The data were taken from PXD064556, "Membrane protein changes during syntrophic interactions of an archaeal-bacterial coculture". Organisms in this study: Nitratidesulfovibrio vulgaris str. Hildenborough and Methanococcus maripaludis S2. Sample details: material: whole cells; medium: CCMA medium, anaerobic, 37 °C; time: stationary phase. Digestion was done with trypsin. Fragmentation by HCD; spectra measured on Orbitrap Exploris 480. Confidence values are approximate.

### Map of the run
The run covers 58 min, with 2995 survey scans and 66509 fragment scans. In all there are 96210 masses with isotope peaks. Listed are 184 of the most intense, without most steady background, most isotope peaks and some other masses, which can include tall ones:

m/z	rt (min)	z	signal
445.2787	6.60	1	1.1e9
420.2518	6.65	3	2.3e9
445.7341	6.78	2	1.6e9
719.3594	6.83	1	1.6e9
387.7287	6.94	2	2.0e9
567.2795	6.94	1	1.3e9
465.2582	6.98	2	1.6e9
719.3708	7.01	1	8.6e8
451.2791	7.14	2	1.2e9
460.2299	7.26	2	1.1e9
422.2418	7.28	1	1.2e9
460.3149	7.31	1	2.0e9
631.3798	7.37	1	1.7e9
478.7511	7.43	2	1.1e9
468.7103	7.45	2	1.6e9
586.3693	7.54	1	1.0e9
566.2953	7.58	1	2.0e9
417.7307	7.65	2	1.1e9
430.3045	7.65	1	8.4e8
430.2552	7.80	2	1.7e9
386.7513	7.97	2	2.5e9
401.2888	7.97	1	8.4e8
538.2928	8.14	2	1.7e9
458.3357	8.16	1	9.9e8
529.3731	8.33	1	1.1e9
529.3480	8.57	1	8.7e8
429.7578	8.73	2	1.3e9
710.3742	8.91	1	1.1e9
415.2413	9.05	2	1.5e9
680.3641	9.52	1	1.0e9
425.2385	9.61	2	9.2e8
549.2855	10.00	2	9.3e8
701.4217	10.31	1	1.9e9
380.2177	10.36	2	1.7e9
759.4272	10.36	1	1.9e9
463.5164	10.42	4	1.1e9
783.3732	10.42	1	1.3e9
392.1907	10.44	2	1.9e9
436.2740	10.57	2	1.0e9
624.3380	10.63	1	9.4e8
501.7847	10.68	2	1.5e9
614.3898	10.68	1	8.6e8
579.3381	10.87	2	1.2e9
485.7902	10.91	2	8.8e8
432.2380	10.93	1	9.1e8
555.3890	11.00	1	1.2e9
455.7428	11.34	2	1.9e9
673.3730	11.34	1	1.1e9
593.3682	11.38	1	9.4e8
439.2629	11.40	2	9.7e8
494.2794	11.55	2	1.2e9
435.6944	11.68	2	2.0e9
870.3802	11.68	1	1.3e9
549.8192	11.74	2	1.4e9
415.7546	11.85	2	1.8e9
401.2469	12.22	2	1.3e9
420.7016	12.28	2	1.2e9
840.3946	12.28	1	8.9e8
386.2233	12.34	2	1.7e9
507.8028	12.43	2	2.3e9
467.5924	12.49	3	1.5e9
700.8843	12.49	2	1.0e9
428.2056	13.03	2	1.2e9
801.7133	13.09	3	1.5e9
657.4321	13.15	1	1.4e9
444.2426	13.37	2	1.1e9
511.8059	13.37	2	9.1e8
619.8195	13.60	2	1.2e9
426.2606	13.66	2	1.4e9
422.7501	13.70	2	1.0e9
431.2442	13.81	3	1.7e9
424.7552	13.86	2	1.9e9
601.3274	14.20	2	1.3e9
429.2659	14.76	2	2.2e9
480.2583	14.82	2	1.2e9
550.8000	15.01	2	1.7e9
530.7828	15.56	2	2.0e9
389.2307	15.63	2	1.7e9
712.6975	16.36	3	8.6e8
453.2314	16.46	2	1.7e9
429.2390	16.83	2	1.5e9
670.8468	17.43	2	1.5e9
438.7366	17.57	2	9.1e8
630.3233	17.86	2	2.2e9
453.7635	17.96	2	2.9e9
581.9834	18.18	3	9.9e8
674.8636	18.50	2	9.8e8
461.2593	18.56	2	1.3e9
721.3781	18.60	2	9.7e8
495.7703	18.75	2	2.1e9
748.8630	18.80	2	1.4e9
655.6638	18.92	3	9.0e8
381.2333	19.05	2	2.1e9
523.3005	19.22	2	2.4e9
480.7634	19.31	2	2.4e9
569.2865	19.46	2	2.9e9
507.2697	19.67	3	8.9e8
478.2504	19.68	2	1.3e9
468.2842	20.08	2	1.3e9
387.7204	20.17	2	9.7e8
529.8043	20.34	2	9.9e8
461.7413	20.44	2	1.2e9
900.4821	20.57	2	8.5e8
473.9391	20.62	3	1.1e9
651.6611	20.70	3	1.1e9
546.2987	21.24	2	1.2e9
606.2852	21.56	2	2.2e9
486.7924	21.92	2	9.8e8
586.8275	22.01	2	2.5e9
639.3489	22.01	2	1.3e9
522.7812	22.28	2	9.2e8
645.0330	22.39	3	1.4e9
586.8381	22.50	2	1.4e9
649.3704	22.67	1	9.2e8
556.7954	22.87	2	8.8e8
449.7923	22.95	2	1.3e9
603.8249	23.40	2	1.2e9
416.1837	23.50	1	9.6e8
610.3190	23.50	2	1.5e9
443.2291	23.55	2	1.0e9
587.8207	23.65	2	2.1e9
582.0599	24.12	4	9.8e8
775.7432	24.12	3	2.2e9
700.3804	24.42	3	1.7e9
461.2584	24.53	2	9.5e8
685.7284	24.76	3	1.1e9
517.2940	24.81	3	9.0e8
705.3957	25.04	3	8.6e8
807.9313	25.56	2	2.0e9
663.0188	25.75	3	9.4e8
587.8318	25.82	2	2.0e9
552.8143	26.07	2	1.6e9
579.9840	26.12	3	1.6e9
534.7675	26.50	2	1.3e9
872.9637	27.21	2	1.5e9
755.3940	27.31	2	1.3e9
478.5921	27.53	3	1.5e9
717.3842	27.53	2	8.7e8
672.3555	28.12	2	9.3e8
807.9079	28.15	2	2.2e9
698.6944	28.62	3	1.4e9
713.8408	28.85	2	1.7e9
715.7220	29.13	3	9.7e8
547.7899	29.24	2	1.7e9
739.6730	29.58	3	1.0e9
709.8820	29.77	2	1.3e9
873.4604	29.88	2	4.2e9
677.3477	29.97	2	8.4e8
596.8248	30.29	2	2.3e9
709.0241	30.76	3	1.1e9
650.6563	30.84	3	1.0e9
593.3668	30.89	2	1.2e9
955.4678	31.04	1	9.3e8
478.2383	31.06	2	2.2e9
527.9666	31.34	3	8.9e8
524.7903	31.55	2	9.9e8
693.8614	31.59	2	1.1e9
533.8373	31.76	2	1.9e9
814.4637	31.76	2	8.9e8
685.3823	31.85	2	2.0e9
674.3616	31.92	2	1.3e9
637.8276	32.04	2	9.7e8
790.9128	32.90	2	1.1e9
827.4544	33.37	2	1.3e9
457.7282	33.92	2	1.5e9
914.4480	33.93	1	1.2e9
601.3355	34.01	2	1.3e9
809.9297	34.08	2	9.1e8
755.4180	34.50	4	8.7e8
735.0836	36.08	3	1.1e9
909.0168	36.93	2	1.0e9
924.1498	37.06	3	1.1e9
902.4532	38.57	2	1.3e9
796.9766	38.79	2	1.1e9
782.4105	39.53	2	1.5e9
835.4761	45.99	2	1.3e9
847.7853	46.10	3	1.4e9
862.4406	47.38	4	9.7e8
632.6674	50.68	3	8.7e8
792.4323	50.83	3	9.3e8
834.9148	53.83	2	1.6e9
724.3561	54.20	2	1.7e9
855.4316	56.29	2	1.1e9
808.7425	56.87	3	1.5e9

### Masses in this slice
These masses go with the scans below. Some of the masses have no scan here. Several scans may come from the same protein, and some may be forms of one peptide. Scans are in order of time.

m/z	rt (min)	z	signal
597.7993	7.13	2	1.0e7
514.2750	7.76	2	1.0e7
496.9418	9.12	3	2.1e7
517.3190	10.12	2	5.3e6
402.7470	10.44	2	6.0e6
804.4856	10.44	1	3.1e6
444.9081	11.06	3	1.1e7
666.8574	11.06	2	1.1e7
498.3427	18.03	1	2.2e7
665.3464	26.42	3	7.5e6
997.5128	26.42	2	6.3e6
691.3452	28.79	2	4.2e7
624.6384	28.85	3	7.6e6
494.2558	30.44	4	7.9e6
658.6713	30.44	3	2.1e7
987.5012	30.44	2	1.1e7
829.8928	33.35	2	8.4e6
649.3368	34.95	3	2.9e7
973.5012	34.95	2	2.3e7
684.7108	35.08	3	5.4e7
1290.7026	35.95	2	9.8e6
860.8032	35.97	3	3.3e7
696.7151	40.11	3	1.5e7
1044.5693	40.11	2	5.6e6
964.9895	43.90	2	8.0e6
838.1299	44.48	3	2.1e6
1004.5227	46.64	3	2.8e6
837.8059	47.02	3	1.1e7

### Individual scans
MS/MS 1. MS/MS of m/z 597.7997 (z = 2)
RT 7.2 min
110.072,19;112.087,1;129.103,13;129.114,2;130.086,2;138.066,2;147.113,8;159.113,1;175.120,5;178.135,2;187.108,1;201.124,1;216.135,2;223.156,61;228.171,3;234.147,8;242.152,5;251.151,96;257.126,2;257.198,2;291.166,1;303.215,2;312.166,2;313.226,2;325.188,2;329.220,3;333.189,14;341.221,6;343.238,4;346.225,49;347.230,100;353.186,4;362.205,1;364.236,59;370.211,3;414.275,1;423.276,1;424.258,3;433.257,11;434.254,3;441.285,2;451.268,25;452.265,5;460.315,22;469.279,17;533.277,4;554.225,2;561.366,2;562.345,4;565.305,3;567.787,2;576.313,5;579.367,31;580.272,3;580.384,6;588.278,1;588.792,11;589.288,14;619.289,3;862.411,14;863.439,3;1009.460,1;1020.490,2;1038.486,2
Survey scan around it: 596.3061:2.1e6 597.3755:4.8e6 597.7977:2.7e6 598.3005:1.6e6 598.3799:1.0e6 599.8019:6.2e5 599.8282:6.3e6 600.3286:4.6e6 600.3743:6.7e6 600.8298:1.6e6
Peak annotations: {"imm R-NH3": 112.09, "imm R": 129.11, "y1": 175.12, "y3": 333.19, "y9++": 533.28, "y5": 576.31, "precursor-H2O++": 588.79, "precursor-NH3++": 589.29, "b5": 619.29, "b7": 862.41, "b9": 1020.49}
Likeliest peptide: EAFRDKDTGR (40%); alternatively none of these (60%)
From: Methyl-accepting chemotaxis protein (DVU_1869, Q72AX1, Nitratidesulfovibrio vulgaris), if the peptide is right

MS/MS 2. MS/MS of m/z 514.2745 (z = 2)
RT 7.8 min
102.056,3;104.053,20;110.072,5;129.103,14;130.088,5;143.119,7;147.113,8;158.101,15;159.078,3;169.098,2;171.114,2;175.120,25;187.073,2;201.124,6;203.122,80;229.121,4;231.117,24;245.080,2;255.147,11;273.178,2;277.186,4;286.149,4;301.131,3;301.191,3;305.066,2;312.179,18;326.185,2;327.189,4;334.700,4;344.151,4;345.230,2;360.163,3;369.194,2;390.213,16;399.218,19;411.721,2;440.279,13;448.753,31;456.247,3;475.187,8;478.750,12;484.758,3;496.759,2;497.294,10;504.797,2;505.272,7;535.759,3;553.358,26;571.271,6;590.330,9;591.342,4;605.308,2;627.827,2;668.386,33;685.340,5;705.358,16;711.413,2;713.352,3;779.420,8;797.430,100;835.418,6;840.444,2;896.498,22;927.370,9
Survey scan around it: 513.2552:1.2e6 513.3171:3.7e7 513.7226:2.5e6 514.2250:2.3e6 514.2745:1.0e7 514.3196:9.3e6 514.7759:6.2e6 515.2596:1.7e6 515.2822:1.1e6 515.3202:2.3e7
Peak annotations: {"imm E": 102.06, "imm M": 104.05, "imm H": 110.07, "y1": 175.12, "internal VE-CO": 201.12, "a2": 203.12, "internal VE": 229.12, "b2": 231.12, "internal ED": 245.08, "y4++": 277.19, "y2": 312.18, "y5-NH3++": 326.19, "y5++": 334.70, "b3": 360.16, "y6-H2O++": 390.21, "y6++": 399.22, "y3": 440.28, "y7++": 448.75, "b4": 475.19, "precursor-H2O++": 505.27, "y4": 553.36, "y5": 668.39, "y6-H2O": 779.42, "y6": 797.43, "b7-H2O": 835.42, "y7": 896.50}
Likeliest peptide: MVEDLKHR (99%)
From: Methyl-accepting chemotaxis protein (DVU_1869, Q72AX1, Nitratidesulfovibrio vulgaris)

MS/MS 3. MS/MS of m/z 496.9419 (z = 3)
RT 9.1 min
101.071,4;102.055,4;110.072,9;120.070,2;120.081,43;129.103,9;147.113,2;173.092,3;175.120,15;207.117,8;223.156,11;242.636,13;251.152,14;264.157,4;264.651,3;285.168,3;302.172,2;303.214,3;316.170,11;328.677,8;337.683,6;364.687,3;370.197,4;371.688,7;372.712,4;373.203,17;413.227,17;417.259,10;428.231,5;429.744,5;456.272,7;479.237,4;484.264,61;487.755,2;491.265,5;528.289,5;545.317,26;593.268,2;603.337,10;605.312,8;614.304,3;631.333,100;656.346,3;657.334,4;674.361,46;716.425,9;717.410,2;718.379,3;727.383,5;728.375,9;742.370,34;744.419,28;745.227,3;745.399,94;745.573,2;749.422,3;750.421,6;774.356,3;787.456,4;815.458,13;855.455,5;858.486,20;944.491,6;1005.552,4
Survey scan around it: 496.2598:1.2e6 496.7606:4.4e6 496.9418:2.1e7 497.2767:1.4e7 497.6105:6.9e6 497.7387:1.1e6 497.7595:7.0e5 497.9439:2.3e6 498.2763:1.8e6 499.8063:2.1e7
Peak annotations: {"imm Q": 101.07, "imm E": 102.06, "imm F": 120.08, "y1": 175.12, "b3++": 207.12, "b4++": 242.64, "y4-NH3++": 264.65, "b2": 285.17, "y2": 303.21, "b5++": 316.17, "y5-H2O++": 328.68, "y5++": 337.68, "y6-NH3++": 364.69, "b6++": 372.71, "y6++": 373.20, "b3": 413.23, "y3": 417.26, "y7++": 429.74, "a4": 456.27, "b4": 484.26, "precursor-NH3+++": 491.27, "y4-NH3": 528.29, "y4": 545.32, "a5": 603.34, "b5-NH3": 614.30, "b5": 631.33, "y5-H2O": 656.35, "y5-NH3": 657.33, "y5": 674.36, "a6": 716.43, "b6-NH3": 727.38, "y6-NH3": 728.38, "b6": 744.42, "y6": 745.40, "a7": 787.46, "b7": 815.46, "y7": 858.49, "b8": 944.49, "y8": 1005.55}
Likeliest peptide: RQQAFIAEQNKR (99%)
From: Methyl-accepting chemotaxis protein (DVU_1869, Q72AX1, Nitratidesulfovibrio vulgaris)

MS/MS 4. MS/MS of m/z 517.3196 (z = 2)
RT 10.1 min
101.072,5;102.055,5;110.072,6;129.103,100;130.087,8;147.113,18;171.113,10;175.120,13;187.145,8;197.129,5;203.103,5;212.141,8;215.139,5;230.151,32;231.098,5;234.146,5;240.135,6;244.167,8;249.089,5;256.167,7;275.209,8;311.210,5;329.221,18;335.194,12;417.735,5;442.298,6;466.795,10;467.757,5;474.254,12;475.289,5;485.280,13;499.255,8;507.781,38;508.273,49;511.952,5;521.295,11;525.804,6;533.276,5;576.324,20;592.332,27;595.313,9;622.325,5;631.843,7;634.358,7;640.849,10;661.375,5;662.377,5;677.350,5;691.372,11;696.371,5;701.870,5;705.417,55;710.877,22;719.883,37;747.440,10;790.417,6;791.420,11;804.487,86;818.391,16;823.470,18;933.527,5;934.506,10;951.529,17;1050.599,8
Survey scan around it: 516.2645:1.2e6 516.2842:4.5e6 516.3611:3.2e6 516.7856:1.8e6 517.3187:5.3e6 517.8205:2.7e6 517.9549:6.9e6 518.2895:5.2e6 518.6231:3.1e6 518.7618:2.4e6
Peak annotations: {"y1-H2O": 129.10, "y1-NH3": 130.09, "y1": 147.11, "b2-H2O": 212.14, "b2": 230.15, "y2": 234.15, "b3-H2O": 311.21, "b3": 329.22, "y3": 335.19, "y9++": 466.80, "y5": 521.30, "y6": 592.33, "y7": 705.42, "y8": 804.49}
Likeliest peptide: TKVLASVTSK (99%)
From: Methyl-accepting chemotaxis protein (DVU_1869, Q72AX1, Nitratidesulfovibrio vulgaris)
Looks chimeric with: LGTETVQGYKAEKK (3+), giving b2 171.11, y2 275.21, y4 475.29, y7 823.47, y8 951.53, y9 1050.60

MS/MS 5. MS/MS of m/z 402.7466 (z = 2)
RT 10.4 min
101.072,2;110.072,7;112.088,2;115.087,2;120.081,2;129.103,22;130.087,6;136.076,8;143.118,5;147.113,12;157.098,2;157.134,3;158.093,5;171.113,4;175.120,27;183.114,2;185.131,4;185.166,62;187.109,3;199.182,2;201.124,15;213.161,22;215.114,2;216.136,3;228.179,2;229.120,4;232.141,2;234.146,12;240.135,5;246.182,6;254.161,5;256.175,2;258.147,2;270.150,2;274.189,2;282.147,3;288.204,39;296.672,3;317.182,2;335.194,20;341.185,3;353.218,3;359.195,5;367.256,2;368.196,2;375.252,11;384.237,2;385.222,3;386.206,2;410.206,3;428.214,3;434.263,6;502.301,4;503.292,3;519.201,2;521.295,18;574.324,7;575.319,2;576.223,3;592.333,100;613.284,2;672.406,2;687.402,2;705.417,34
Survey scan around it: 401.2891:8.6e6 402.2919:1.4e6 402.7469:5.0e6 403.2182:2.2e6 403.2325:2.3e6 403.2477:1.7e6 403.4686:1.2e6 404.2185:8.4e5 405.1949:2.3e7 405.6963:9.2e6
Against scan 4, the neutral mass is about 229.15 Da lighter. Shared peaks include that scan's y1, y2, y3, y5, y6 and y7.
Peak annotations: {"y1-H2O": 129.10, "y1-NH3": 130.09, "y1": 147.11, "internal LA-CO": 157.13, "internal VT-H2O": 183.11, "internal LA": 185.13, "a2": 185.17, "internal SV": 187.11, "internal VT": 201.12, "b2": 213.16, "y2-H2O": 216.14, "y2": 234.15, "internal ASV-H2O": 240.14, "internal ASV": 258.15, "y6++": 296.67, "y3-H2O": 317.18, "y3": 335.19, "b4-H2O": 353.22, "internal ASVT": 359.20, "y4": 434.26, "y5": 521.30, "y6-H2O": 574.32, "y6": 592.33, "y7-H2O": 687.40, "y7": 705.42}
Likeliest peptide: VLASVTSK (99%)
From: Methyl-accepting chemotaxis protein (DVU_1869, Q72AX1, Nitratidesulfovibrio vulgaris)

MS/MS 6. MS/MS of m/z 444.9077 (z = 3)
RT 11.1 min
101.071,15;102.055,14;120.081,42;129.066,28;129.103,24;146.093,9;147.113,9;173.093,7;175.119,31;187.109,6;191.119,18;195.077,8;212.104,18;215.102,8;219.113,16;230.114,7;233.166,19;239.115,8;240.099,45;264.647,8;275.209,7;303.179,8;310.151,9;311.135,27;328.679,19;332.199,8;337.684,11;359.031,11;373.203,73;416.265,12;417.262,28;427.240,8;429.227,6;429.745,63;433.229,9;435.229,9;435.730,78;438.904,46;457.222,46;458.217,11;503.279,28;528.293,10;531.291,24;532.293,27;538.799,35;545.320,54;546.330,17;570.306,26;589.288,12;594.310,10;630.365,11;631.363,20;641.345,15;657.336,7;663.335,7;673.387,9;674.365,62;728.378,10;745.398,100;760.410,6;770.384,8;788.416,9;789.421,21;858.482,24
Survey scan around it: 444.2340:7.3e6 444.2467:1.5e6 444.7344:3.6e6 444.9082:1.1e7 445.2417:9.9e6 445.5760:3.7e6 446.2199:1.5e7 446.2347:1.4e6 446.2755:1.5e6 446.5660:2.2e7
Relative to scan 3, this peptide measures about 156.10 Da lighter. The peaks in common include scan 3's y3, y4, y5, y5++, y6, y6++, y7 and y7++.
Peak annotations: {"a1": 101.07, "imm E": 102.06, "imm F": 120.08, "y1": 175.12, "internal AF-CO": 191.12, "internal AF": 219.11, "b2-H2O": 239.12, "b2-NH3": 240.10, "y4-NH3++": 264.65, "b3-H2O": 310.15, "b3-NH3": 311.14, "y5-H2O++": 328.68, "internal AFI": 332.20, "y5++": 337.68, "y6++": 373.20, "y3": 417.26, "y7++": 429.75, "precursor-H2O+++": 438.90, "b4-H2O": 457.22, "y8++": 503.28, "y4-NH3": 528.29, "y9++": 538.80, "y4": 545.32, "b5-H2O": 570.31, "y10-NH3++": 594.31, "b6-H2O": 641.35, "y5-NH3": 657.34, "y5": 674.37, "y6-NH3": 728.38, "y6": 745.40, "b7-H2O": 770.38, "y7": 858.48}
Likeliest peptide: QQAFIAEQNKR (99%)
From: Methyl-accepting chemotaxis protein (DVU_1869, Q72AX1, Nitratidesulfovibrio vulgaris)

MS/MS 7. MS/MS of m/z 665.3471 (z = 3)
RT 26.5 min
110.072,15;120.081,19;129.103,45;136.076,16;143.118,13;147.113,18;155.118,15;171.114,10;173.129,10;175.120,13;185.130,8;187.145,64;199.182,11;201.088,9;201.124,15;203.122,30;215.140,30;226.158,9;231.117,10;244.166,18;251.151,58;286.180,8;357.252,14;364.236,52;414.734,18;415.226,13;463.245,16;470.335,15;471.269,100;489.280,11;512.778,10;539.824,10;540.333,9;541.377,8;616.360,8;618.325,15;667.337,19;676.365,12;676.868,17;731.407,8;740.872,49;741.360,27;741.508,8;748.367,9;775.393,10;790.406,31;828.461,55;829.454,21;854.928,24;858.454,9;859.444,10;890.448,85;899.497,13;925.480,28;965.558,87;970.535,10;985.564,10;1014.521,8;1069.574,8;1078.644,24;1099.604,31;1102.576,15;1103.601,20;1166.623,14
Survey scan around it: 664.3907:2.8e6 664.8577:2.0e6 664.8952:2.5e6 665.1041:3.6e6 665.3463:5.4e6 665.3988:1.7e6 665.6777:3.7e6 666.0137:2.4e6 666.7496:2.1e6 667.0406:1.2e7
Peak annotations: {"imm F": 120.08, "imm Y": 136.08, "y1": 175.12, "a2": 187.15, "b2": 215.14, "b3": 286.18, "y9++": 471.27, "y12++": 667.34, "y13++": 740.87, "y14++": 790.41, "y15++": 854.93, "y16++": 890.45}
Likeliest peptide: TLAEVFYNDPGRQTAVGR (90%)
From: Methyl-accepting chemotaxis protein (DVU_1869, Q72AX1, Nitratidesulfovibrio vulgaris)

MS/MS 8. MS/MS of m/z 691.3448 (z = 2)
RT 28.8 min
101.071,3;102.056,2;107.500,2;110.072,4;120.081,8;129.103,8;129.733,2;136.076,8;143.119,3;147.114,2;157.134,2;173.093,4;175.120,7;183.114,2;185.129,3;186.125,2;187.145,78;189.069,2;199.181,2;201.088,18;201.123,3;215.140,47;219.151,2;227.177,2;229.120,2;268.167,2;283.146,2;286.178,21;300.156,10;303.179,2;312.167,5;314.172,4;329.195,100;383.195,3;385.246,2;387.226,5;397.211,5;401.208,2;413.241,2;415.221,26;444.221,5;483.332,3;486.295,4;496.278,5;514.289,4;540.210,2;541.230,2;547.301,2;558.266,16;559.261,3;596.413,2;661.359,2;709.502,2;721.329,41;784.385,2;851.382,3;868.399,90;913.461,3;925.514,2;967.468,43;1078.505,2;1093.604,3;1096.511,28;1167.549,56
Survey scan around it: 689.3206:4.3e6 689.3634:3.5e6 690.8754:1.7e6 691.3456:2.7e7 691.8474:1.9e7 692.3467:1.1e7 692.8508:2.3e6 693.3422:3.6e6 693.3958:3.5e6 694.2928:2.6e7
Against scan 7, this peptide measures about 612.34 Da lighter. Shared peaks include scan 7's b2, b3 and y1.
Peak annotations: {"imm E": 102.06, "imm F": 120.08, "imm Y": 136.08, "internal LA-CO": 157.13, "internal AE-CO": 173.09, "y1": 175.12, "internal LA": 185.13, "a2": 187.15, "internal AE": 201.09, "internal EV-CO": 201.12, "b2": 215.14, "internal EV": 229.12, "b3-H2O": 268.17, "b3": 286.18, "internal AEV": 300.16, "y3-NH3": 312.17, "internal LAE": 314.17, "y3": 329.20, "a4": 387.23, "b4-H2O": 397.21, "internal LAEV": 413.24, "b4": 415.22, "y4": 444.22, "a5": 486.30, "b5-H2O": 496.28, "b5": 514.29, "internal FYND": 540.21, "y5": 558.27, "b6": 661.36, "y6": 721.33, "y7": 868.40, "y8": 967.47, "y9-H2O": 1078.51, "y9": 1096.51, "y10": 1167.55}
Likeliest peptide: TLAEVFYNDPGR (99%)
From: Methyl-accepting chemotaxis protein (DVU_1869, Q72AX1, Nitratidesulfovibrio vulgaris)

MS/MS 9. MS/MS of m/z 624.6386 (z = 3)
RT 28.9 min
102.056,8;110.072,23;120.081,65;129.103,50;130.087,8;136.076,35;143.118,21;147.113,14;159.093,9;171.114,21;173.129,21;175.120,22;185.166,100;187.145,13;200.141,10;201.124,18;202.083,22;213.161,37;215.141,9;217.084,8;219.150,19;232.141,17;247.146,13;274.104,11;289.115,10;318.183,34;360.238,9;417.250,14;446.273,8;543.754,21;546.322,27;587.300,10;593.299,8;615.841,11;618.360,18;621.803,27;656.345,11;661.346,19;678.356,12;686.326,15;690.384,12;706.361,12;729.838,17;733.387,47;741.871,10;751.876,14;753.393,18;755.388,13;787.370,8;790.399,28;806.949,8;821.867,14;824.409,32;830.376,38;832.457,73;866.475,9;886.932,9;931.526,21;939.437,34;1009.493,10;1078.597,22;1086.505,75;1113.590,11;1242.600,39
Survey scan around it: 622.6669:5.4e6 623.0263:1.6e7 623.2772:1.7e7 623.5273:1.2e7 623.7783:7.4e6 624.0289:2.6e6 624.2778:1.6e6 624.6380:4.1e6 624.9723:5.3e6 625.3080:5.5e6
Peak annotations: {"imm E": 102.06, "imm F": 120.08, "imm Y": 136.08, "imm W": 159.09, "internal LS-CO": 173.13, "y1": 175.12, "a2": 185.17, "internal LS": 201.12, "internal SN": 202.08, "b2": 213.16, "internal SE": 217.08, "internal VF-CO": 219.15, "y2": 232.14, "internal VF": 247.15, "internal SEG": 274.10, "internal SNS": 289.12, "y3": 360.24, "y8++": 543.75, "y4": 546.32, "y9++": 593.30, "y10++": 621.80, "y5": 661.35, "y11++": 686.33, "y12++": 729.84, "y14-NH3++": 821.87, "y6": 824.41, "y14++": 830.38, "y15++": 886.93, "y7": 939.44, "y8": 1086.51, "y10": 1242.60}
Likeliest peptide: VLSNSEGVFDYDWKGR (99%)
From: Methyl-accepting chemotaxis protein (DVU_1869, Q72AX1, Nitratidesulfovibrio vulgaris)
Looks chimeric with: AVFVVDATGTIR (2+), giving b2 171.11, b3 318.18, b4 417.25, y4 446.27, y6 618.36, y7 733.39, y8 832.46, y9 931.53, y10 1078.60

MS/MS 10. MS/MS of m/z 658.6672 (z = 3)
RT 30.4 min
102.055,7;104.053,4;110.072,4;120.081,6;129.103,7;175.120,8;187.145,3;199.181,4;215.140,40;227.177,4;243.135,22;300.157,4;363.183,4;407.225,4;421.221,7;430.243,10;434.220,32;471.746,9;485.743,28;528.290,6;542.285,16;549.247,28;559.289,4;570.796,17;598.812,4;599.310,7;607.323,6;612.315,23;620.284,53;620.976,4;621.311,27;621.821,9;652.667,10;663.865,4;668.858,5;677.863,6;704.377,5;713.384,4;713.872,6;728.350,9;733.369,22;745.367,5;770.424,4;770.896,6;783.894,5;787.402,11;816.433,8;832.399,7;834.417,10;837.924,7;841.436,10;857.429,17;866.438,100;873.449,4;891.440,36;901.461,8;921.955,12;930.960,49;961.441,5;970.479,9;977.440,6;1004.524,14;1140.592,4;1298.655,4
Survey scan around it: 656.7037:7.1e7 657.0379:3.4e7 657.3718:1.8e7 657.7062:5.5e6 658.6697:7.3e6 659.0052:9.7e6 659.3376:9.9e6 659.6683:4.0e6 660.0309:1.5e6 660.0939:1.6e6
Peak annotations: {"imm E": 102.06, "imm M": 104.05, "imm H": 110.07, "imm F": 120.08, "y1": 175.12, "a2": 215.14, "b2": 243.14, "b3": 300.16, "y3": 363.18, "b7++": 421.22, "y4": 434.22, "b8++": 485.74, "b9++": 542.29, "y5": 549.25, "b10++": 570.80, "b11-H2O++": 612.32, "y6": 620.28, "y17+++": 620.98, "precursor-H2O+++": 652.67, "b12-H2O++": 668.86, "b12++": 677.86, "b6": 704.38, "b13++": 713.38, "y13++": 713.87, "y7": 733.37, "b14++": 770.90, "y14++": 787.40, "y8": 834.42, "y15++": 837.92, "b7": 841.44, "y16-H2O++": 857.43, "y16++": 866.44, "y9": 891.44, "y17-H2O++": 921.96, "y17++": 930.96, "b8": 970.48, "y10": 1004.52, "b10": 1140.59}
Likeliest peptide: LEGTFRHELGTLADAMGR (90%)
From: Methyl-accepting chemotaxis protein (DVU_1869, Q72AX1, Nitratidesulfovibrio vulgaris)

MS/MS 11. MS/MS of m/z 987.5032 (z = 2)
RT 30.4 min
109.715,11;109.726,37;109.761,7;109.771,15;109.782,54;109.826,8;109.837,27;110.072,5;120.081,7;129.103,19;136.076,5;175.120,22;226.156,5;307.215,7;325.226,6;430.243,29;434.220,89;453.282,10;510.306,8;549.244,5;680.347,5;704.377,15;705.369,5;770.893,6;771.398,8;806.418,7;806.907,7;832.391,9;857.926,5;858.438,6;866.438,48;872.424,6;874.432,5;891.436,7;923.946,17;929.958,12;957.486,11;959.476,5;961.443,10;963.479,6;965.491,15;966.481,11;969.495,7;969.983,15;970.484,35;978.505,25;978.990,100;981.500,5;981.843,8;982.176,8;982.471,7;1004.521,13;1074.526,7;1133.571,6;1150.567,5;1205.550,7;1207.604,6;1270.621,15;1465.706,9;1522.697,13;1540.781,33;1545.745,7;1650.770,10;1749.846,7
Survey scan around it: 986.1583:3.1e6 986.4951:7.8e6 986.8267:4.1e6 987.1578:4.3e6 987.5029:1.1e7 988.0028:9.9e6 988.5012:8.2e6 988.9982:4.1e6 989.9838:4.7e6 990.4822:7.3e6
Same neutral mass as scan 10, at another charge and at about the same time. The peaks in common include scan 10's b8, b14++, y1, y4, y5, y9, y10 and y16++.
Peak annotations: {"imm H": 110.07, "imm F": 120.08, "y1": 175.12, "y4": 434.22, "y5": 549.24, "b6": 704.38, "b14++": 770.89, "b14++ isotope": 771.40, "b15++": 806.42, "y16-NH3++": 857.93, "y16++": 866.44, "y9": 891.44, "b8": 970.48, "precursor-H2O++": 978.51, "precursor-NH3++": 978.99, "y10": 1004.52, "y11": 1133.57, "y12": 1270.62, "b14": 1540.78}
Likeliest peptide: LEGTFRHELGTLADAMGR (99%)
From: Methyl-accepting chemotaxis protein (DVU_1869, Q72AX1, Nitratidesulfovibrio vulgaris)

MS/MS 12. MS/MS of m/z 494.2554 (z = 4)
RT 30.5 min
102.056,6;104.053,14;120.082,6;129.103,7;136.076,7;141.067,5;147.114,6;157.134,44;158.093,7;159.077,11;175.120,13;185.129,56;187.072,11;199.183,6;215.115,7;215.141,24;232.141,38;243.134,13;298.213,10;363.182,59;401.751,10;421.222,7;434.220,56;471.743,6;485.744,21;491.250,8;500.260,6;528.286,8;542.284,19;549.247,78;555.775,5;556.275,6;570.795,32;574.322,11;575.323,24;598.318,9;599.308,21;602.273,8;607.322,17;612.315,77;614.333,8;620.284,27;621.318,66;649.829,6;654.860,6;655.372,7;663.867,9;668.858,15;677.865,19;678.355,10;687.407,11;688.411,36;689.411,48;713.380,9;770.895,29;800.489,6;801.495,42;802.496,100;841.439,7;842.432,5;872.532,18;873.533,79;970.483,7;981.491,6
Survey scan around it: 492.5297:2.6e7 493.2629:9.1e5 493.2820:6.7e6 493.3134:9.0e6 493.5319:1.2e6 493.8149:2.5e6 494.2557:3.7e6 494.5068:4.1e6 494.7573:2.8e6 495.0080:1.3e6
Same neutral mass as scan 11, in a different charge state and at about the same time. Shared peaks include that scan's b8, b14++, y1, y4 and y5.
Peak annotations: {"imm E": 102.06, "imm M": 104.05, "imm F": 120.08, "internal GT-H2O": 141.07, "y1-NH3": 158.09, "internal GT": 159.08, "y1": 175.12, "internal EG": 187.07, "y2-NH3": 215.12, "a2": 215.14, "y2": 232.14, "b2": 243.13, "y3": 363.18, "b7++": 421.22, "y4": 434.22, "b8++": 485.74, "b9++": 542.28, "y5": 549.25, "b10++": 570.80, "y6-H2O": 602.27, "b11-H2O++": 612.32, "y6": 620.28, "b11++": 621.32, "b12-H2O++": 668.86, "b12++": 677.87, "b13++": 713.38, "b14++": 770.90, "b7": 841.44, "b8": 970.48}
Likeliest peptide: LEGTFRHELGTLADAMGR (99%)
From: Methyl-accepting chemotaxis protein (DVU_1869, Q72AX1, Nitratidesulfovibrio vulgaris)
Looks chimeric with: IALLENLAK (2+), giving y1 147.11, b2 185.13, b3 298.21, y5 574.32, y6 687.41, y7 800.49

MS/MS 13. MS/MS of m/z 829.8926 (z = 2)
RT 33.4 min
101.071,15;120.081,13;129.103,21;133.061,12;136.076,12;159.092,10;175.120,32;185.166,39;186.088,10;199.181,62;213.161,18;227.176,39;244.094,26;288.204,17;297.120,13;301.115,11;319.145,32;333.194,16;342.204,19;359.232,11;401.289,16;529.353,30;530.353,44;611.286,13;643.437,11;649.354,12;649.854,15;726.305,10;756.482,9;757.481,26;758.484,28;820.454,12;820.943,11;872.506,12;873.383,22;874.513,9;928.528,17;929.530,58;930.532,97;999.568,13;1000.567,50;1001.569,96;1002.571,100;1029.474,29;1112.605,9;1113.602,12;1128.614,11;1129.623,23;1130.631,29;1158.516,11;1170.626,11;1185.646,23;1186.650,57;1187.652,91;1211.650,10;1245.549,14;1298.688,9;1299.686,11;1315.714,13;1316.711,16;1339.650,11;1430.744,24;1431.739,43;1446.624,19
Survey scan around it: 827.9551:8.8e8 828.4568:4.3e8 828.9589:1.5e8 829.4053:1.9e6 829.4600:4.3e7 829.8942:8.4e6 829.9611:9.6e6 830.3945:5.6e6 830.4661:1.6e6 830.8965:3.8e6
Relative to scan 9, the neutral mass is about 213.12 Da lighter. The peaks in common include scan 9's b2. Moved by the same mass: scan 9's y4 to 333.19 (y2 here), y6 to 611.29 (y4 here), y8 to 873.38 (y6 here), y10 to 1029.47 (y8 here).
Peak annotations: {"imm F": 120.08, "y1-H2O": 129.10, "imm Y": 136.08, "imm W": 159.09, "a2": 185.17, "b2": 213.16, "y2": 333.19, "y4": 611.29, "y6": 873.38, "y8": 1029.47, "y9": 1158.52, "y10": 1245.55, "y12": 1446.62}
Likeliest peptide: VLSNSEGVFDYDWK (90%)
From: Methyl-accepting chemotaxis protein (DVU_1869, Q72AX1, Nitratidesulfovibrio vulgaris)

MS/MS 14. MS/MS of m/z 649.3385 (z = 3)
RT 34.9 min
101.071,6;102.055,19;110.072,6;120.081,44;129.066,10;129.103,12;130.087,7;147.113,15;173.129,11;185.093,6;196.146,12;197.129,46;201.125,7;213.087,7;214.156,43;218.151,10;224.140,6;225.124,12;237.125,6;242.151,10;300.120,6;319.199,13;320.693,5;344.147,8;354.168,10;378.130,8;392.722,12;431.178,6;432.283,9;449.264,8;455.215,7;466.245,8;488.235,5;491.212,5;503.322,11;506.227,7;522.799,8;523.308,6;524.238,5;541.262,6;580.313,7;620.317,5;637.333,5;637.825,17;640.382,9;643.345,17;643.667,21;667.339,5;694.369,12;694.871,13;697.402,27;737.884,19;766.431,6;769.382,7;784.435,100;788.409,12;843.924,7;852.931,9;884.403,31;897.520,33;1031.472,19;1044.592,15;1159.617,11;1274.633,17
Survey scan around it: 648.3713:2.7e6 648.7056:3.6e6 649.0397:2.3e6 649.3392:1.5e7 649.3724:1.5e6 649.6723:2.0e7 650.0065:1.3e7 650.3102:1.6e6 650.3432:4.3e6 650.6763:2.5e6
Peak annotations: {"a1": 101.07, "imm E": 102.06, "imm H": 110.07, "imm F": 120.08, "y1-H2O": 129.10, "y1-NH3": 130.09, "y1": 147.11, "y2-NH3": 201.13, "a2": 214.16, "y2": 218.15, "b2-H2O": 224.14, "b2-NH3": 225.12, "b2": 242.15, "y3": 319.20, "y6++": 320.69, "internal LDD": 344.15, "b3-NH3": 354.17, "internal DDF": 378.13, "y8++": 392.72, "internal SLDD": 431.18, "y4": 432.28, "y9++": 449.26, "b4-NH3": 455.22, "y5": 503.32, "y10++": 522.80, "b5-H2O": 541.26, "y11++": 580.31, "y12++": 637.83, "y6": 640.38, "precursor-NH3+++": 643.67, "y13++": 694.37, "y13++ isotope": 694.87, "y7": 697.40, "y14++": 737.88, "y8-H2O": 766.43, "b7-H2O": 769.38, "y8": 784.44, "y15++": 788.41, "y16-H2O++": 843.92, "y16++": 852.93, "b8-H2O": 884.40, "y9": 897.52, "b9-H2O": 1031.47, "y10": 1044.59, "y11": 1159.62, "y12": 1274.63}
Likeliest peptide: QIETSLDDFISGHALTAK (99%)
From: Methyl-accepting chemotaxis protein (DVU_1869, Q72AX1, Nitratidesulfovibrio vulgaris)

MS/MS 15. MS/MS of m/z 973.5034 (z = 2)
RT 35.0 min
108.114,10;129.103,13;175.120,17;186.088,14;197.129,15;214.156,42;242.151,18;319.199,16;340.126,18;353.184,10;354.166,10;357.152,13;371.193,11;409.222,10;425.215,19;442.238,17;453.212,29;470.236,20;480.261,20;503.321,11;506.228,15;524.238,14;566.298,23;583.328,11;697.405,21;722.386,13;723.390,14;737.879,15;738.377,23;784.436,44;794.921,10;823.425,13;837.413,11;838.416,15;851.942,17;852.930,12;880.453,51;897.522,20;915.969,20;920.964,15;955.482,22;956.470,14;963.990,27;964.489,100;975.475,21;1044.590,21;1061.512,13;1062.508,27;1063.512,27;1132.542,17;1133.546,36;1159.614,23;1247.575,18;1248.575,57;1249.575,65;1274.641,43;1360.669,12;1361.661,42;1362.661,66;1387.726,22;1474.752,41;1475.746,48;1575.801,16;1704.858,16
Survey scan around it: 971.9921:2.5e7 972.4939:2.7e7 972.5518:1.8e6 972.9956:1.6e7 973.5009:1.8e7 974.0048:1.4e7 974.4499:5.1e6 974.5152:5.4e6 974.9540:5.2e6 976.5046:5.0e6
The same neutral mass as scan 14, at another charge and at about the same time. Shared peaks include that scan's y7, y8, y9, y10, y11, y12, y14++ and y16++.
Peak annotations: {"y1-H2O": 129.10, "a2": 214.16, "b2": 242.15, "y3": 319.20, "b3-H2O": 353.18, "b3-NH3": 354.17, "b3": 371.19, "y5": 503.32, "y7": 697.41, "y14++": 737.88, "y14++ isotope": 738.38, "y8": 784.44, "y16++": 852.93, "y9": 897.52, "precursor-H2O++": 964.49, "y10": 1044.59, "y11": 1159.61, "y12": 1274.64, "y13": 1387.73, "y14": 1474.75, "y14 isotope": 1475.75, "y15": 1575.80, "y16": 1704.86}
Likeliest peptide: QIETSLDDFISGHALTAK (99%)
From: Methyl-accepting chemotaxis protein (DVU_1869, Q72AX1, Nitratidesulfovibrio vulgaris)
Looks chimeric with: NAGGGLLLDASHDLEAAYR (2+), giving y1 175.12, b2 186.09, b5 357.15, y3 409.22, b6 470.24, y4 480.26, y6 722.39, y7 837.41, y9 1061.51, y10 1132.54, y11 1247.58

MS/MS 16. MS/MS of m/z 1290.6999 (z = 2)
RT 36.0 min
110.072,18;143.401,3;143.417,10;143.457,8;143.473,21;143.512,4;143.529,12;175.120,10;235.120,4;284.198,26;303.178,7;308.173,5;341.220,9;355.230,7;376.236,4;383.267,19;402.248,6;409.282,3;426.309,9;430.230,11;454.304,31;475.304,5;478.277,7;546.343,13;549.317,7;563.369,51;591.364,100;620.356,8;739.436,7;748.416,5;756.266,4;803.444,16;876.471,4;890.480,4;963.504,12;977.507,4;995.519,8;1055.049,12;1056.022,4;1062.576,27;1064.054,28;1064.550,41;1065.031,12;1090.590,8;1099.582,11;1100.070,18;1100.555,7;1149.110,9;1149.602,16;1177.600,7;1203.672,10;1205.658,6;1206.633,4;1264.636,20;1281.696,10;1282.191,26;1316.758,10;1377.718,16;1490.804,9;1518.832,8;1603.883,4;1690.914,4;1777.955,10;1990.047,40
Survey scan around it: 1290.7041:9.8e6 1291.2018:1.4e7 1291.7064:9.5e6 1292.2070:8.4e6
Peak annotations: {"imm H": 110.07, "y1": 175.12, "internal HP": 235.12, "b3": 284.20, "y2": 303.18, "internal VAH": 308.17, "b4": 383.27, "y3": 402.25, "a5": 426.31, "b5": 454.30, "y4": 549.32, "a6": 563.37, "b6": 591.36, "y5": 620.36, "y6": 748.42, "b8": 803.44, "y7": 876.47, "b9": 890.48, "y8": 963.50, "b10": 977.51, "y18++": 995.52, "y19-H2O++": 1055.05, "y9": 1062.58, "y19++": 1064.05, "y19++ isotope": 1064.55, "b11": 1090.59, "y20++": 1099.58, "y21++": 1149.11, "y21++ isotope": 1149.60, "y10": 1177.60, "b12": 1203.67, "y22++": 1205.66, "y11": 1264.64, "precursor-H2O++": 1281.70, "precursor-NH3++": 1282.19, "b13": 1316.76, "y12": 1377.72, "y13": 1490.80, "b15": 1518.83, "y14": 1603.88, "y15": 1690.91, "y16": 1777.96, "y18": 1990.05}
Likeliest peptide: GIIVAHPDSSLLLSDVSQQAFVQR (99%)
From: Methyl-accepting chemotaxis protein (DVU_1869, Q72AX1, Nitratidesulfovibrio vulgaris)

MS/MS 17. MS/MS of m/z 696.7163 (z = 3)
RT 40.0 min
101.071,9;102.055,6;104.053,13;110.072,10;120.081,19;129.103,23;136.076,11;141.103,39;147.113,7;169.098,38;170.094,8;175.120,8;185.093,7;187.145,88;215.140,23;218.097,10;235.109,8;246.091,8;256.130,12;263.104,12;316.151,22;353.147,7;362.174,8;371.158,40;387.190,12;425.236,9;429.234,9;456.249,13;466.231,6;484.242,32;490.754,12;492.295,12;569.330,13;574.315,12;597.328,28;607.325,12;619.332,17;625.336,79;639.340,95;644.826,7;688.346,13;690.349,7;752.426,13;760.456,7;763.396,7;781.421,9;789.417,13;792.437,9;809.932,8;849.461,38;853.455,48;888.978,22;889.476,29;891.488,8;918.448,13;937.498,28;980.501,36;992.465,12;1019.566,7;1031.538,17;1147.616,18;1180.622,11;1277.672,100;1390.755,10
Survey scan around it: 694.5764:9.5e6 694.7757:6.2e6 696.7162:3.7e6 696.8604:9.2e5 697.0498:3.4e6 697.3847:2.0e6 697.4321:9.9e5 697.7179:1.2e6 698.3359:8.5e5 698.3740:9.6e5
Peak annotations: {"imm M": 104.05, "imm F": 120.08, "internal PA-CO": 141.10, "internal PA": 169.10, "y1": 175.12, "internal PS": 185.09, "a2": 187.15, "b2": 215.14, "internal DF-CO": 235.11, "internal MGG": 246.09, "internal PAS": 256.13, "internal DF": 263.10, "internal SDI": 316.15, "internal PASD": 371.16, "internal ASDI": 387.19, "y8++": 425.24, "internal SDIL": 429.23, "internal PASDI": 484.24, "y9++": 490.75, "y4": 492.30, "internal PASDIL": 597.33, "y5": 607.33, "y18+++": 625.34, "y12++": 639.34, "y14++": 752.43, "y7": 792.44, "y15++": 809.93, "y8": 849.46, "y16++": 853.46, "y17++": 888.98, "y17++ isotope": 889.48, "y18++": 937.50, "y9": 980.50, "y11": 1180.62, "y12": 1277.67, "y13": 1390.76}
Likeliest peptide: TLPASDILPSIMGGKDFIGR (99%)
From: Methyl-accepting chemotaxis protein (DVU_1869, Q72AX1, Nitratidesulfovibrio vulgaris)

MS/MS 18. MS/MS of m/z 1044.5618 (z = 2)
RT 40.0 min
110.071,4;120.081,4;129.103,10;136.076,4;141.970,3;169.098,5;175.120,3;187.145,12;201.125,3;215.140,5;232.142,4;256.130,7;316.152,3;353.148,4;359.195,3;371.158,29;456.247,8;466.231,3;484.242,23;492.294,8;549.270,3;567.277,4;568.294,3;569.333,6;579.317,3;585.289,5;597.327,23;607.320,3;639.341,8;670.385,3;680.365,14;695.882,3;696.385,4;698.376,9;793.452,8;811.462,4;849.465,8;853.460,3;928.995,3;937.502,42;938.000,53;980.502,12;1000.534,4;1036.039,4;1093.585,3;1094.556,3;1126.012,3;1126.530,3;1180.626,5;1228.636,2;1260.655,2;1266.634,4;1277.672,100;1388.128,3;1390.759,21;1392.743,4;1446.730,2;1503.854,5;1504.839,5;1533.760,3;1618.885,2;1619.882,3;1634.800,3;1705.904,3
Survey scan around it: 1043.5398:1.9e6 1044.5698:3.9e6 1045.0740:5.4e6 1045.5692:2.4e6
The same neutral mass as scan 17, at another charge and at about the same time. The peaks in common include that scan's y8, y9, y11, y12, y12++, y13, y16++ and y18++.
Peak annotations: {"imm F": 120.08, "internal PA": 169.10, "y1": 175.12, "a2": 187.15, "internal SI": 201.13, "b2": 215.14, "y2": 232.14, "internal PAS": 256.13, "internal SDI": 316.15, "internal PASD": 371.16, "internal PASDI": 484.24, "y4": 492.29, "b6-H2O": 567.28, "b6": 585.29, "internal PASDIL": 597.33, "y5": 607.32, "y12++": 639.34, "a7": 670.39, "b7-H2O": 680.37, "y13++": 695.88, "y13++ isotope": 696.39, "b7": 698.38, "b8-H2O": 793.45, "b8": 811.46, "y8": 849.47, "y16++": 853.46, "b18++": 929.00, "y18++": 937.50, "y18++ isotope": 938.00, "y9": 980.50, "precursor-NH3++": 1036.04, "y10": 1093.59, "y11": 1180.63, "y12-NH3": 1260.66, "y12": 1277.67, "y13": 1390.76, "y14": 1503.85, "y15": 1618.89, "y15 isotope": 1619.88, "y16": 1705.90}
Likeliest peptide: TLPASDILPSIMGGKDFIGR (90%)
From: Methyl-accepting chemotaxis protein (DVU_1869, Q72AX1, Nitratidesulfovibrio vulgaris)

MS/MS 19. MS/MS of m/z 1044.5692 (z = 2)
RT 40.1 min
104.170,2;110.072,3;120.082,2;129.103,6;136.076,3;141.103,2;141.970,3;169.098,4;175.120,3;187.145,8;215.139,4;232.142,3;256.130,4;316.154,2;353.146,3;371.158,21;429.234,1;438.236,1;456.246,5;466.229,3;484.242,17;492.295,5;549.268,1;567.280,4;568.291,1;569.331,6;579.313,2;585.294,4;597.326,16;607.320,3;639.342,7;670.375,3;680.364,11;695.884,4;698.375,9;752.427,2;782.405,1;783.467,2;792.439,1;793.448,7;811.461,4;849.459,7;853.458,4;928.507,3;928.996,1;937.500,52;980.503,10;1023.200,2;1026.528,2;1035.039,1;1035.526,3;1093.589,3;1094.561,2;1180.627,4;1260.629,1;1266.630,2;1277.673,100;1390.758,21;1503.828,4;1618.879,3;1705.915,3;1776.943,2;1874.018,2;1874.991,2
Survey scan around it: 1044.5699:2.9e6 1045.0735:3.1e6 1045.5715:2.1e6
The same neutral mass as scan 17, at another charge and at about the same time. Recurring here: scan 17's y9, y11, y12, y12++, y13, y14++, y16++ and y18++.
Peak annotations: {"imm F": 120.08, "internal PA-CO": 141.10, "internal PA": 169.10, "y1": 175.12, "a2": 187.15, "b2": 215.14, "y2": 232.14, "internal PAS": 256.13, "internal SDI": 316.15, "internal PASD": 371.16, "internal SDIL": 429.23, "internal PASDI": 484.24, "y4": 492.30, "b6-H2O": 567.28, "b6": 585.29, "internal PASDIL": 597.33, "y5": 607.32, "y12++": 639.34, "b7-H2O": 680.36, "y13++": 695.88, "b7": 698.38, "y14++": 752.43, "a8": 783.47, "y7": 792.44, "b8-H2O": 793.45, "b8": 811.46, "y8": 849.46, "y16++": 853.46, "y18-H2O++": 928.51, "b18++": 929.00, "y18++": 937.50, "y9": 980.50, "y10": 1093.59, "y11": 1180.63, "y12": 1277.67, "y13": 1390.76, "y14": 1503.83, "y15": 1618.88, "y16": 1705.92, "y17": 1776.94, "y18": 1874.02}
Likeliest peptide: TLPASDILPSIMGGKDFIGR (99%)
From: Methyl-accepting chemotaxis protein (DVU_1869, Q72AX1, Nitratidesulfovibrio vulgaris)

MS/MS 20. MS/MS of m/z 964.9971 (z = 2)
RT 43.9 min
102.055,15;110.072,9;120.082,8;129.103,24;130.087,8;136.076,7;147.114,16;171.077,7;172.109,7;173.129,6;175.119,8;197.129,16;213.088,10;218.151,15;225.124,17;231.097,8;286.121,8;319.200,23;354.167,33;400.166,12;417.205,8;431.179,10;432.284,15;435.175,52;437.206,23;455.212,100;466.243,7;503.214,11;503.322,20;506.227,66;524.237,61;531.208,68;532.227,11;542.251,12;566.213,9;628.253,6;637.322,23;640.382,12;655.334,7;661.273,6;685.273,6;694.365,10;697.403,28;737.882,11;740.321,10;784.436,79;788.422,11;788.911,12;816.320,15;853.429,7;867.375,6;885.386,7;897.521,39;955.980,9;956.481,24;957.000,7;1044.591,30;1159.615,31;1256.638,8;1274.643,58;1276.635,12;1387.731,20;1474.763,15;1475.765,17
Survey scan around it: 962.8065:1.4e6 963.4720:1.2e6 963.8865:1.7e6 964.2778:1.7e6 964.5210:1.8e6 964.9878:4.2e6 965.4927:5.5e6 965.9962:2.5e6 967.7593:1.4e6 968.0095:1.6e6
Against scan 15, this peptide measures about 17.01 Da lighter. The peaks in common include scan 15's y8, y9, y10, y11, y12, y13, y14 and y14++.
Peak annotations: {"imm E": 102.06, "imm H": 110.07, "imm F": 120.08, "y1-H2O": 129.10, "y1-NH3": 130.09, "y1": 147.11, "a2": 197.13, "internal ET-H2O": 213.09, "y2": 218.15, "b2": 225.12, "internal ET": 231.10, "y3": 319.20, "b3": 354.17, "internal SLDD": 431.18, "y4": 432.28, "b4-H2O": 437.21, "b4": 455.21, "y5": 503.32, "b5-H2O": 524.24, "b5": 542.25, "b6-H2O": 637.32, "y6": 640.38, "b6": 655.33, "y13++": 694.37, "y7": 697.40, "y14++": 737.88, "y8": 784.44, "b8-H2O": 867.38, "b8": 885.39, "y9": 897.52, "precursor-H2O++": 955.98, "precursor-NH3++": 956.48, "y10": 1044.59, "y11": 1159.62, "y12-H2O": 1256.64, "y12": 1274.64, "y13": 1387.73, "y14": 1474.76, "y14 isotope": 1475.77}
Likeliest peptide: (-17.03)-QIETSLDDFISGHALTAK (90%)
From: Methyl-accepting chemotaxis protein (DVU_1869, Q72AX1, Nitratidesulfovibrio vulgaris)

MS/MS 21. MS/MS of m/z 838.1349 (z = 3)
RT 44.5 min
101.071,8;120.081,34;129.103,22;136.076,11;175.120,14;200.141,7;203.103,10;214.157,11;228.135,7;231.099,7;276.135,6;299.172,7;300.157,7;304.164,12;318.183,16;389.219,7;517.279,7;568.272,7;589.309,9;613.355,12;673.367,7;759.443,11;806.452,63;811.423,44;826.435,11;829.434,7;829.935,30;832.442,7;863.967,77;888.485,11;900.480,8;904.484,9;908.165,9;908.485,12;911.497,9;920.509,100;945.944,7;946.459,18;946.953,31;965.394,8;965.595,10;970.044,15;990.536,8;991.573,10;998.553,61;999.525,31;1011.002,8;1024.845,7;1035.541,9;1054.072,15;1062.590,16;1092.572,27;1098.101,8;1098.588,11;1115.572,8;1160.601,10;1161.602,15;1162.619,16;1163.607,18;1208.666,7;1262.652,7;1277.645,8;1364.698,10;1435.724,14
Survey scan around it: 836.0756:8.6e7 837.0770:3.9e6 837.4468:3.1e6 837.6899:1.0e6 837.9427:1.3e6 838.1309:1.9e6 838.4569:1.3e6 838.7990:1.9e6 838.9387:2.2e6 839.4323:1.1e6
Peak annotations: {"imm Q": 101.07, "imm F": 120.08, "y1": 175.12, "internal GFA": 276.14, "y2": 304.16, "b3": 318.18, "b4": 389.22, "b5": 517.28, "y4": 589.31, "y10++": 613.36, "b7": 673.37, "y14++": 806.45, "y15++": 863.97, "y16-H2O++": 911.50, "y16++": 920.51, "y17++": 970.04, "y18++": 998.55, "y19-NH3++": 1054.07, "y19++": 1062.59, "y20++": 1098.10, "y10-NH3": 1208.67}
Likeliest peptide: LGFAQGVLN(+0.98)GMVVPVLIVDREER (99%)
From: Methyl-accepting chemotaxis protein (DVU_1869, Q72AX1, Nitratidesulfovibrio vulgaris)

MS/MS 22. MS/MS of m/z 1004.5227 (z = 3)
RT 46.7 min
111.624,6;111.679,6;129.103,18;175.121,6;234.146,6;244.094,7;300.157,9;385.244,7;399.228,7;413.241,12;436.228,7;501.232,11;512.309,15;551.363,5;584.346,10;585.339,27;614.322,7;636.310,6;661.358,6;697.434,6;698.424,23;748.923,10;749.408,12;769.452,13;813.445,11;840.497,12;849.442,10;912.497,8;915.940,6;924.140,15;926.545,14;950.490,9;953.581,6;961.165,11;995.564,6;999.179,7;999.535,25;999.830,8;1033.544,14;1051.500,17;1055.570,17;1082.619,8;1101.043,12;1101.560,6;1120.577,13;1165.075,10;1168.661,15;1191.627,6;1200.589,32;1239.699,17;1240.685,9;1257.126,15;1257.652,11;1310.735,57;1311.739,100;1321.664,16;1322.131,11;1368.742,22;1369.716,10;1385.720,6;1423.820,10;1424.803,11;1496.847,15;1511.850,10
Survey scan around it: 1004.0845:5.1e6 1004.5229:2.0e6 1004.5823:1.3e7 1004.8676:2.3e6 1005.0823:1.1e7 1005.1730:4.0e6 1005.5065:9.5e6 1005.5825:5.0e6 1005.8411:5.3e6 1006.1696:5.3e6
Peak annotations: {"y1-H2O": 129.10, "y7": 661.36, "y9": 849.44, "y10": 950.49, "y12": 1120.58, "y13": 1191.63}
Likeliest peptide: GNAAYAAVMAFNDKGIILAGLTSTGADLTGK (60%); alternatively none of these (40%)
From: Methyl-accepting chemotaxis protein (DVU_1869, Q72AX1, Nitratidesulfovibrio vulgaris), if the peptide is right
Looks chimeric with: LADLVKEALELDIPAELR (2+), giving y1 175.12, b3 300.16, b4 413.24, y5 585.34, y6 698.42, b7 769.45, b8 840.50, y8 926.55, b9 953.58, b10 1082.62, y10 1168.66, y11 1239.70, b12 1310.74, y12 1368.74, b13 1423.82, y13 1496.85

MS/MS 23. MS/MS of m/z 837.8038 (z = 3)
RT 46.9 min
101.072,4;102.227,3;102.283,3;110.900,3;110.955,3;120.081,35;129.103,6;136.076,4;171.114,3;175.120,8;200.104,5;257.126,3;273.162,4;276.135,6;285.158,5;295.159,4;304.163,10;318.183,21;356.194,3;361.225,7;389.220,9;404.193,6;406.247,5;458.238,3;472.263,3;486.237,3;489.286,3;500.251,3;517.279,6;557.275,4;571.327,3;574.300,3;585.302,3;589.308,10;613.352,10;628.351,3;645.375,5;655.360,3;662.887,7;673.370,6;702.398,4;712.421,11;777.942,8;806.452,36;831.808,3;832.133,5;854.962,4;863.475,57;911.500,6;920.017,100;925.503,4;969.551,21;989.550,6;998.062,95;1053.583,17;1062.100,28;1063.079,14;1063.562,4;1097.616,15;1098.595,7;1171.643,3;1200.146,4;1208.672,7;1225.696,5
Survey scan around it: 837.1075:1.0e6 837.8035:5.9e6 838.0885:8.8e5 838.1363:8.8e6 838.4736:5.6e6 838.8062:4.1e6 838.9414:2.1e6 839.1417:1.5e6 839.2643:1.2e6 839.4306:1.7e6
Compared with scan 21, this peptide measures about 0.99 Da lighter. The peaks in common include that scan's b4, b5, b7, y1, y2, y4, y10++ and y14++. Moved by the same mass, divided by the ion's charge: that scan's y15++ to 863.48, y16++ to 920.02, y17++ to 969.55, y18++ to 998.06, y19++ to 1062.10.
Peak annotations: {"imm Q": 101.07, "imm F": 120.08, "b2": 171.11, "y1": 175.12, "internal AQ": 200.10, "internal AQG": 257.13, "internal GFA": 276.14, "internal QGV": 285.16, "y4++": 295.16, "y2": 304.16, "b3": 318.18, "internal AQGV": 356.19, "a4": 361.23, "b4": 389.22, "internal GFAQ": 404.19, "a5": 489.29, "b5-NH3": 500.25, "b5": 517.28, "b6-NH3": 557.28, "b6": 574.30, "y4": 589.31, "y10++": 613.35, "a7": 645.38, "b7-H2O": 655.36, "y11++": 662.89, "b7": 673.37, "y12++": 712.42, "y13++": 777.94, "y14++": 806.45, "precursor-NH3+++": 832.13, "y15-NH3++": 854.96, "y15++": 863.48, "y16-NH3++": 911.50, "y16++": 920.02, "y17++": 969.55, "y18-NH3++": 989.55, "y18++": 998.06, "y19-NH3++": 1053.58, "y19++": 1062.10, "y20++": 1097.62, "y10-NH3": 1208.67, "y10": 1225.70}
Likeliest peptide: LGFAQGVLNGMVVPVLIVDREER (99%)
From: Methyl-accepting chemotaxis protein (DVU_1869, Q72AX1, Nitratidesulfovibrio vulgaris)

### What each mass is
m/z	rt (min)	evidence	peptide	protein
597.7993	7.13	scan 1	EAFRDKDTGR (only a guess)	Methyl-accepting chemotaxis protein (Q72AX1), if the peptide is right
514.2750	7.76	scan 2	MVEDLKHR	Methyl-accepting chemotaxis protein (Q72AX1)
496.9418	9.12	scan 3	RQQAFIAEQNKR	Methyl-accepting chemotaxis protein (Q72AX1)
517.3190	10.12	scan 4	TKVLASVTSK	Methyl-accepting chemotaxis protein (Q72AX1)
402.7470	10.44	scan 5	VLASVTSK	Methyl-accepting chemotaxis protein (Q72AX1)
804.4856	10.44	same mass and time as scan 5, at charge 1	VLASVTSK	Methyl-accepting chemotaxis protein (Q72AX1)
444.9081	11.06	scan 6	QQAFIAEQNKR	Methyl-accepting chemotaxis protein (Q72AX1)
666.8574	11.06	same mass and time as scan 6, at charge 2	QQAFIAEQNKR	Methyl-accepting chemotaxis protein (Q72AX1)
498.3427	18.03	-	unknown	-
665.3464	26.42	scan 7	TLAEVFYNDPGRQTAVGR	Methyl-accepting chemotaxis protein (Q72AX1)
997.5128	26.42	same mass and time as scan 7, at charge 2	TLAEVFYNDPGRQTAVGR	Methyl-accepting chemotaxis protein (Q72AX1)
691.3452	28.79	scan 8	TLAEVFYNDPGR	Methyl-accepting chemotaxis protein (Q72AX1)
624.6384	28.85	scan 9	VLSNSEGVFDYDWKGR	Methyl-accepting chemotaxis protein (Q72AX1)
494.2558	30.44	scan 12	LEGTFRHELGTLADAMGR	Methyl-accepting chemotaxis protein (Q72AX1)
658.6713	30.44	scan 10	LEGTFRHELGTLADAMGR	Methyl-accepting chemotaxis protein (Q72AX1)
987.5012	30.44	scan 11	LEGTFRHELGTLADAMGR	Methyl-accepting chemotaxis protein (Q72AX1)
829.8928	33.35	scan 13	VLSNSEGVFDYDWK	Methyl-accepting chemotaxis protein (Q72AX1)
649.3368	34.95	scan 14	QIETSLDDFISGHALTAK	Methyl-accepting chemotaxis protein (Q72AX1)
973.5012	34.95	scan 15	QIETSLDDFISGHALTAK	Methyl-accepting chemotaxis protein (Q72AX1)
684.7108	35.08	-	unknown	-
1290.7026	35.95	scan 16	GIIVAHPDSSLLLSDVSQQAFVQR	Methyl-accepting chemotaxis protein (Q72AX1)
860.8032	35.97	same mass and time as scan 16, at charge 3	GIIVAHPDSSLLLSDVSQQAFVQR	Methyl-accepting chemotaxis protein (Q72AX1)
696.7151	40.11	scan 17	TLPASDILPSIMGGKDFIGR	Methyl-accepting chemotaxis protein (Q72AX1)
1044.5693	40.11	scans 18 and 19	TLPASDILPSIMGGKDFIGR	Methyl-accepting chemotaxis protein (Q72AX1)
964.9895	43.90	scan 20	(-17.03)-QIETSLDDFISGHALTAK	Methyl-accepting chemotaxis protein (Q72AX1)
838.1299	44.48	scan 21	LGFAQGVLN(+0.98)GMVVPVLIVDREER	Methyl-accepting chemotaxis protein (Q72AX1)
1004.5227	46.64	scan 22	GNAAYAAVMAFNDKGIILAGLTSTGADLTGK (uncertain)	Methyl-accepting chemotaxis protein (Q72AX1), if the peptide is right
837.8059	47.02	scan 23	LGFAQGVLNGMVVPVLIVDREER	Methyl-accepting chemotaxis protein (Q72AX1)

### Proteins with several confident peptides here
- Scans 2, 3, 4, 5, 6, 7, 8, 9, 10, 11, 12, 13, 14, 15, 16, 17, 18, 19, 20, 21 and 23: 14 peptides of Methyl-accepting chemotaxis protein (DVU_1869, Q72AX1, Nitratidesulfovibrio vulgaris). These scans cover residues 51-68, 130-149, 211-260, 332-380, 405-422 and 476-487 of its 771 residues. Scans 1 and 22 may belong here too.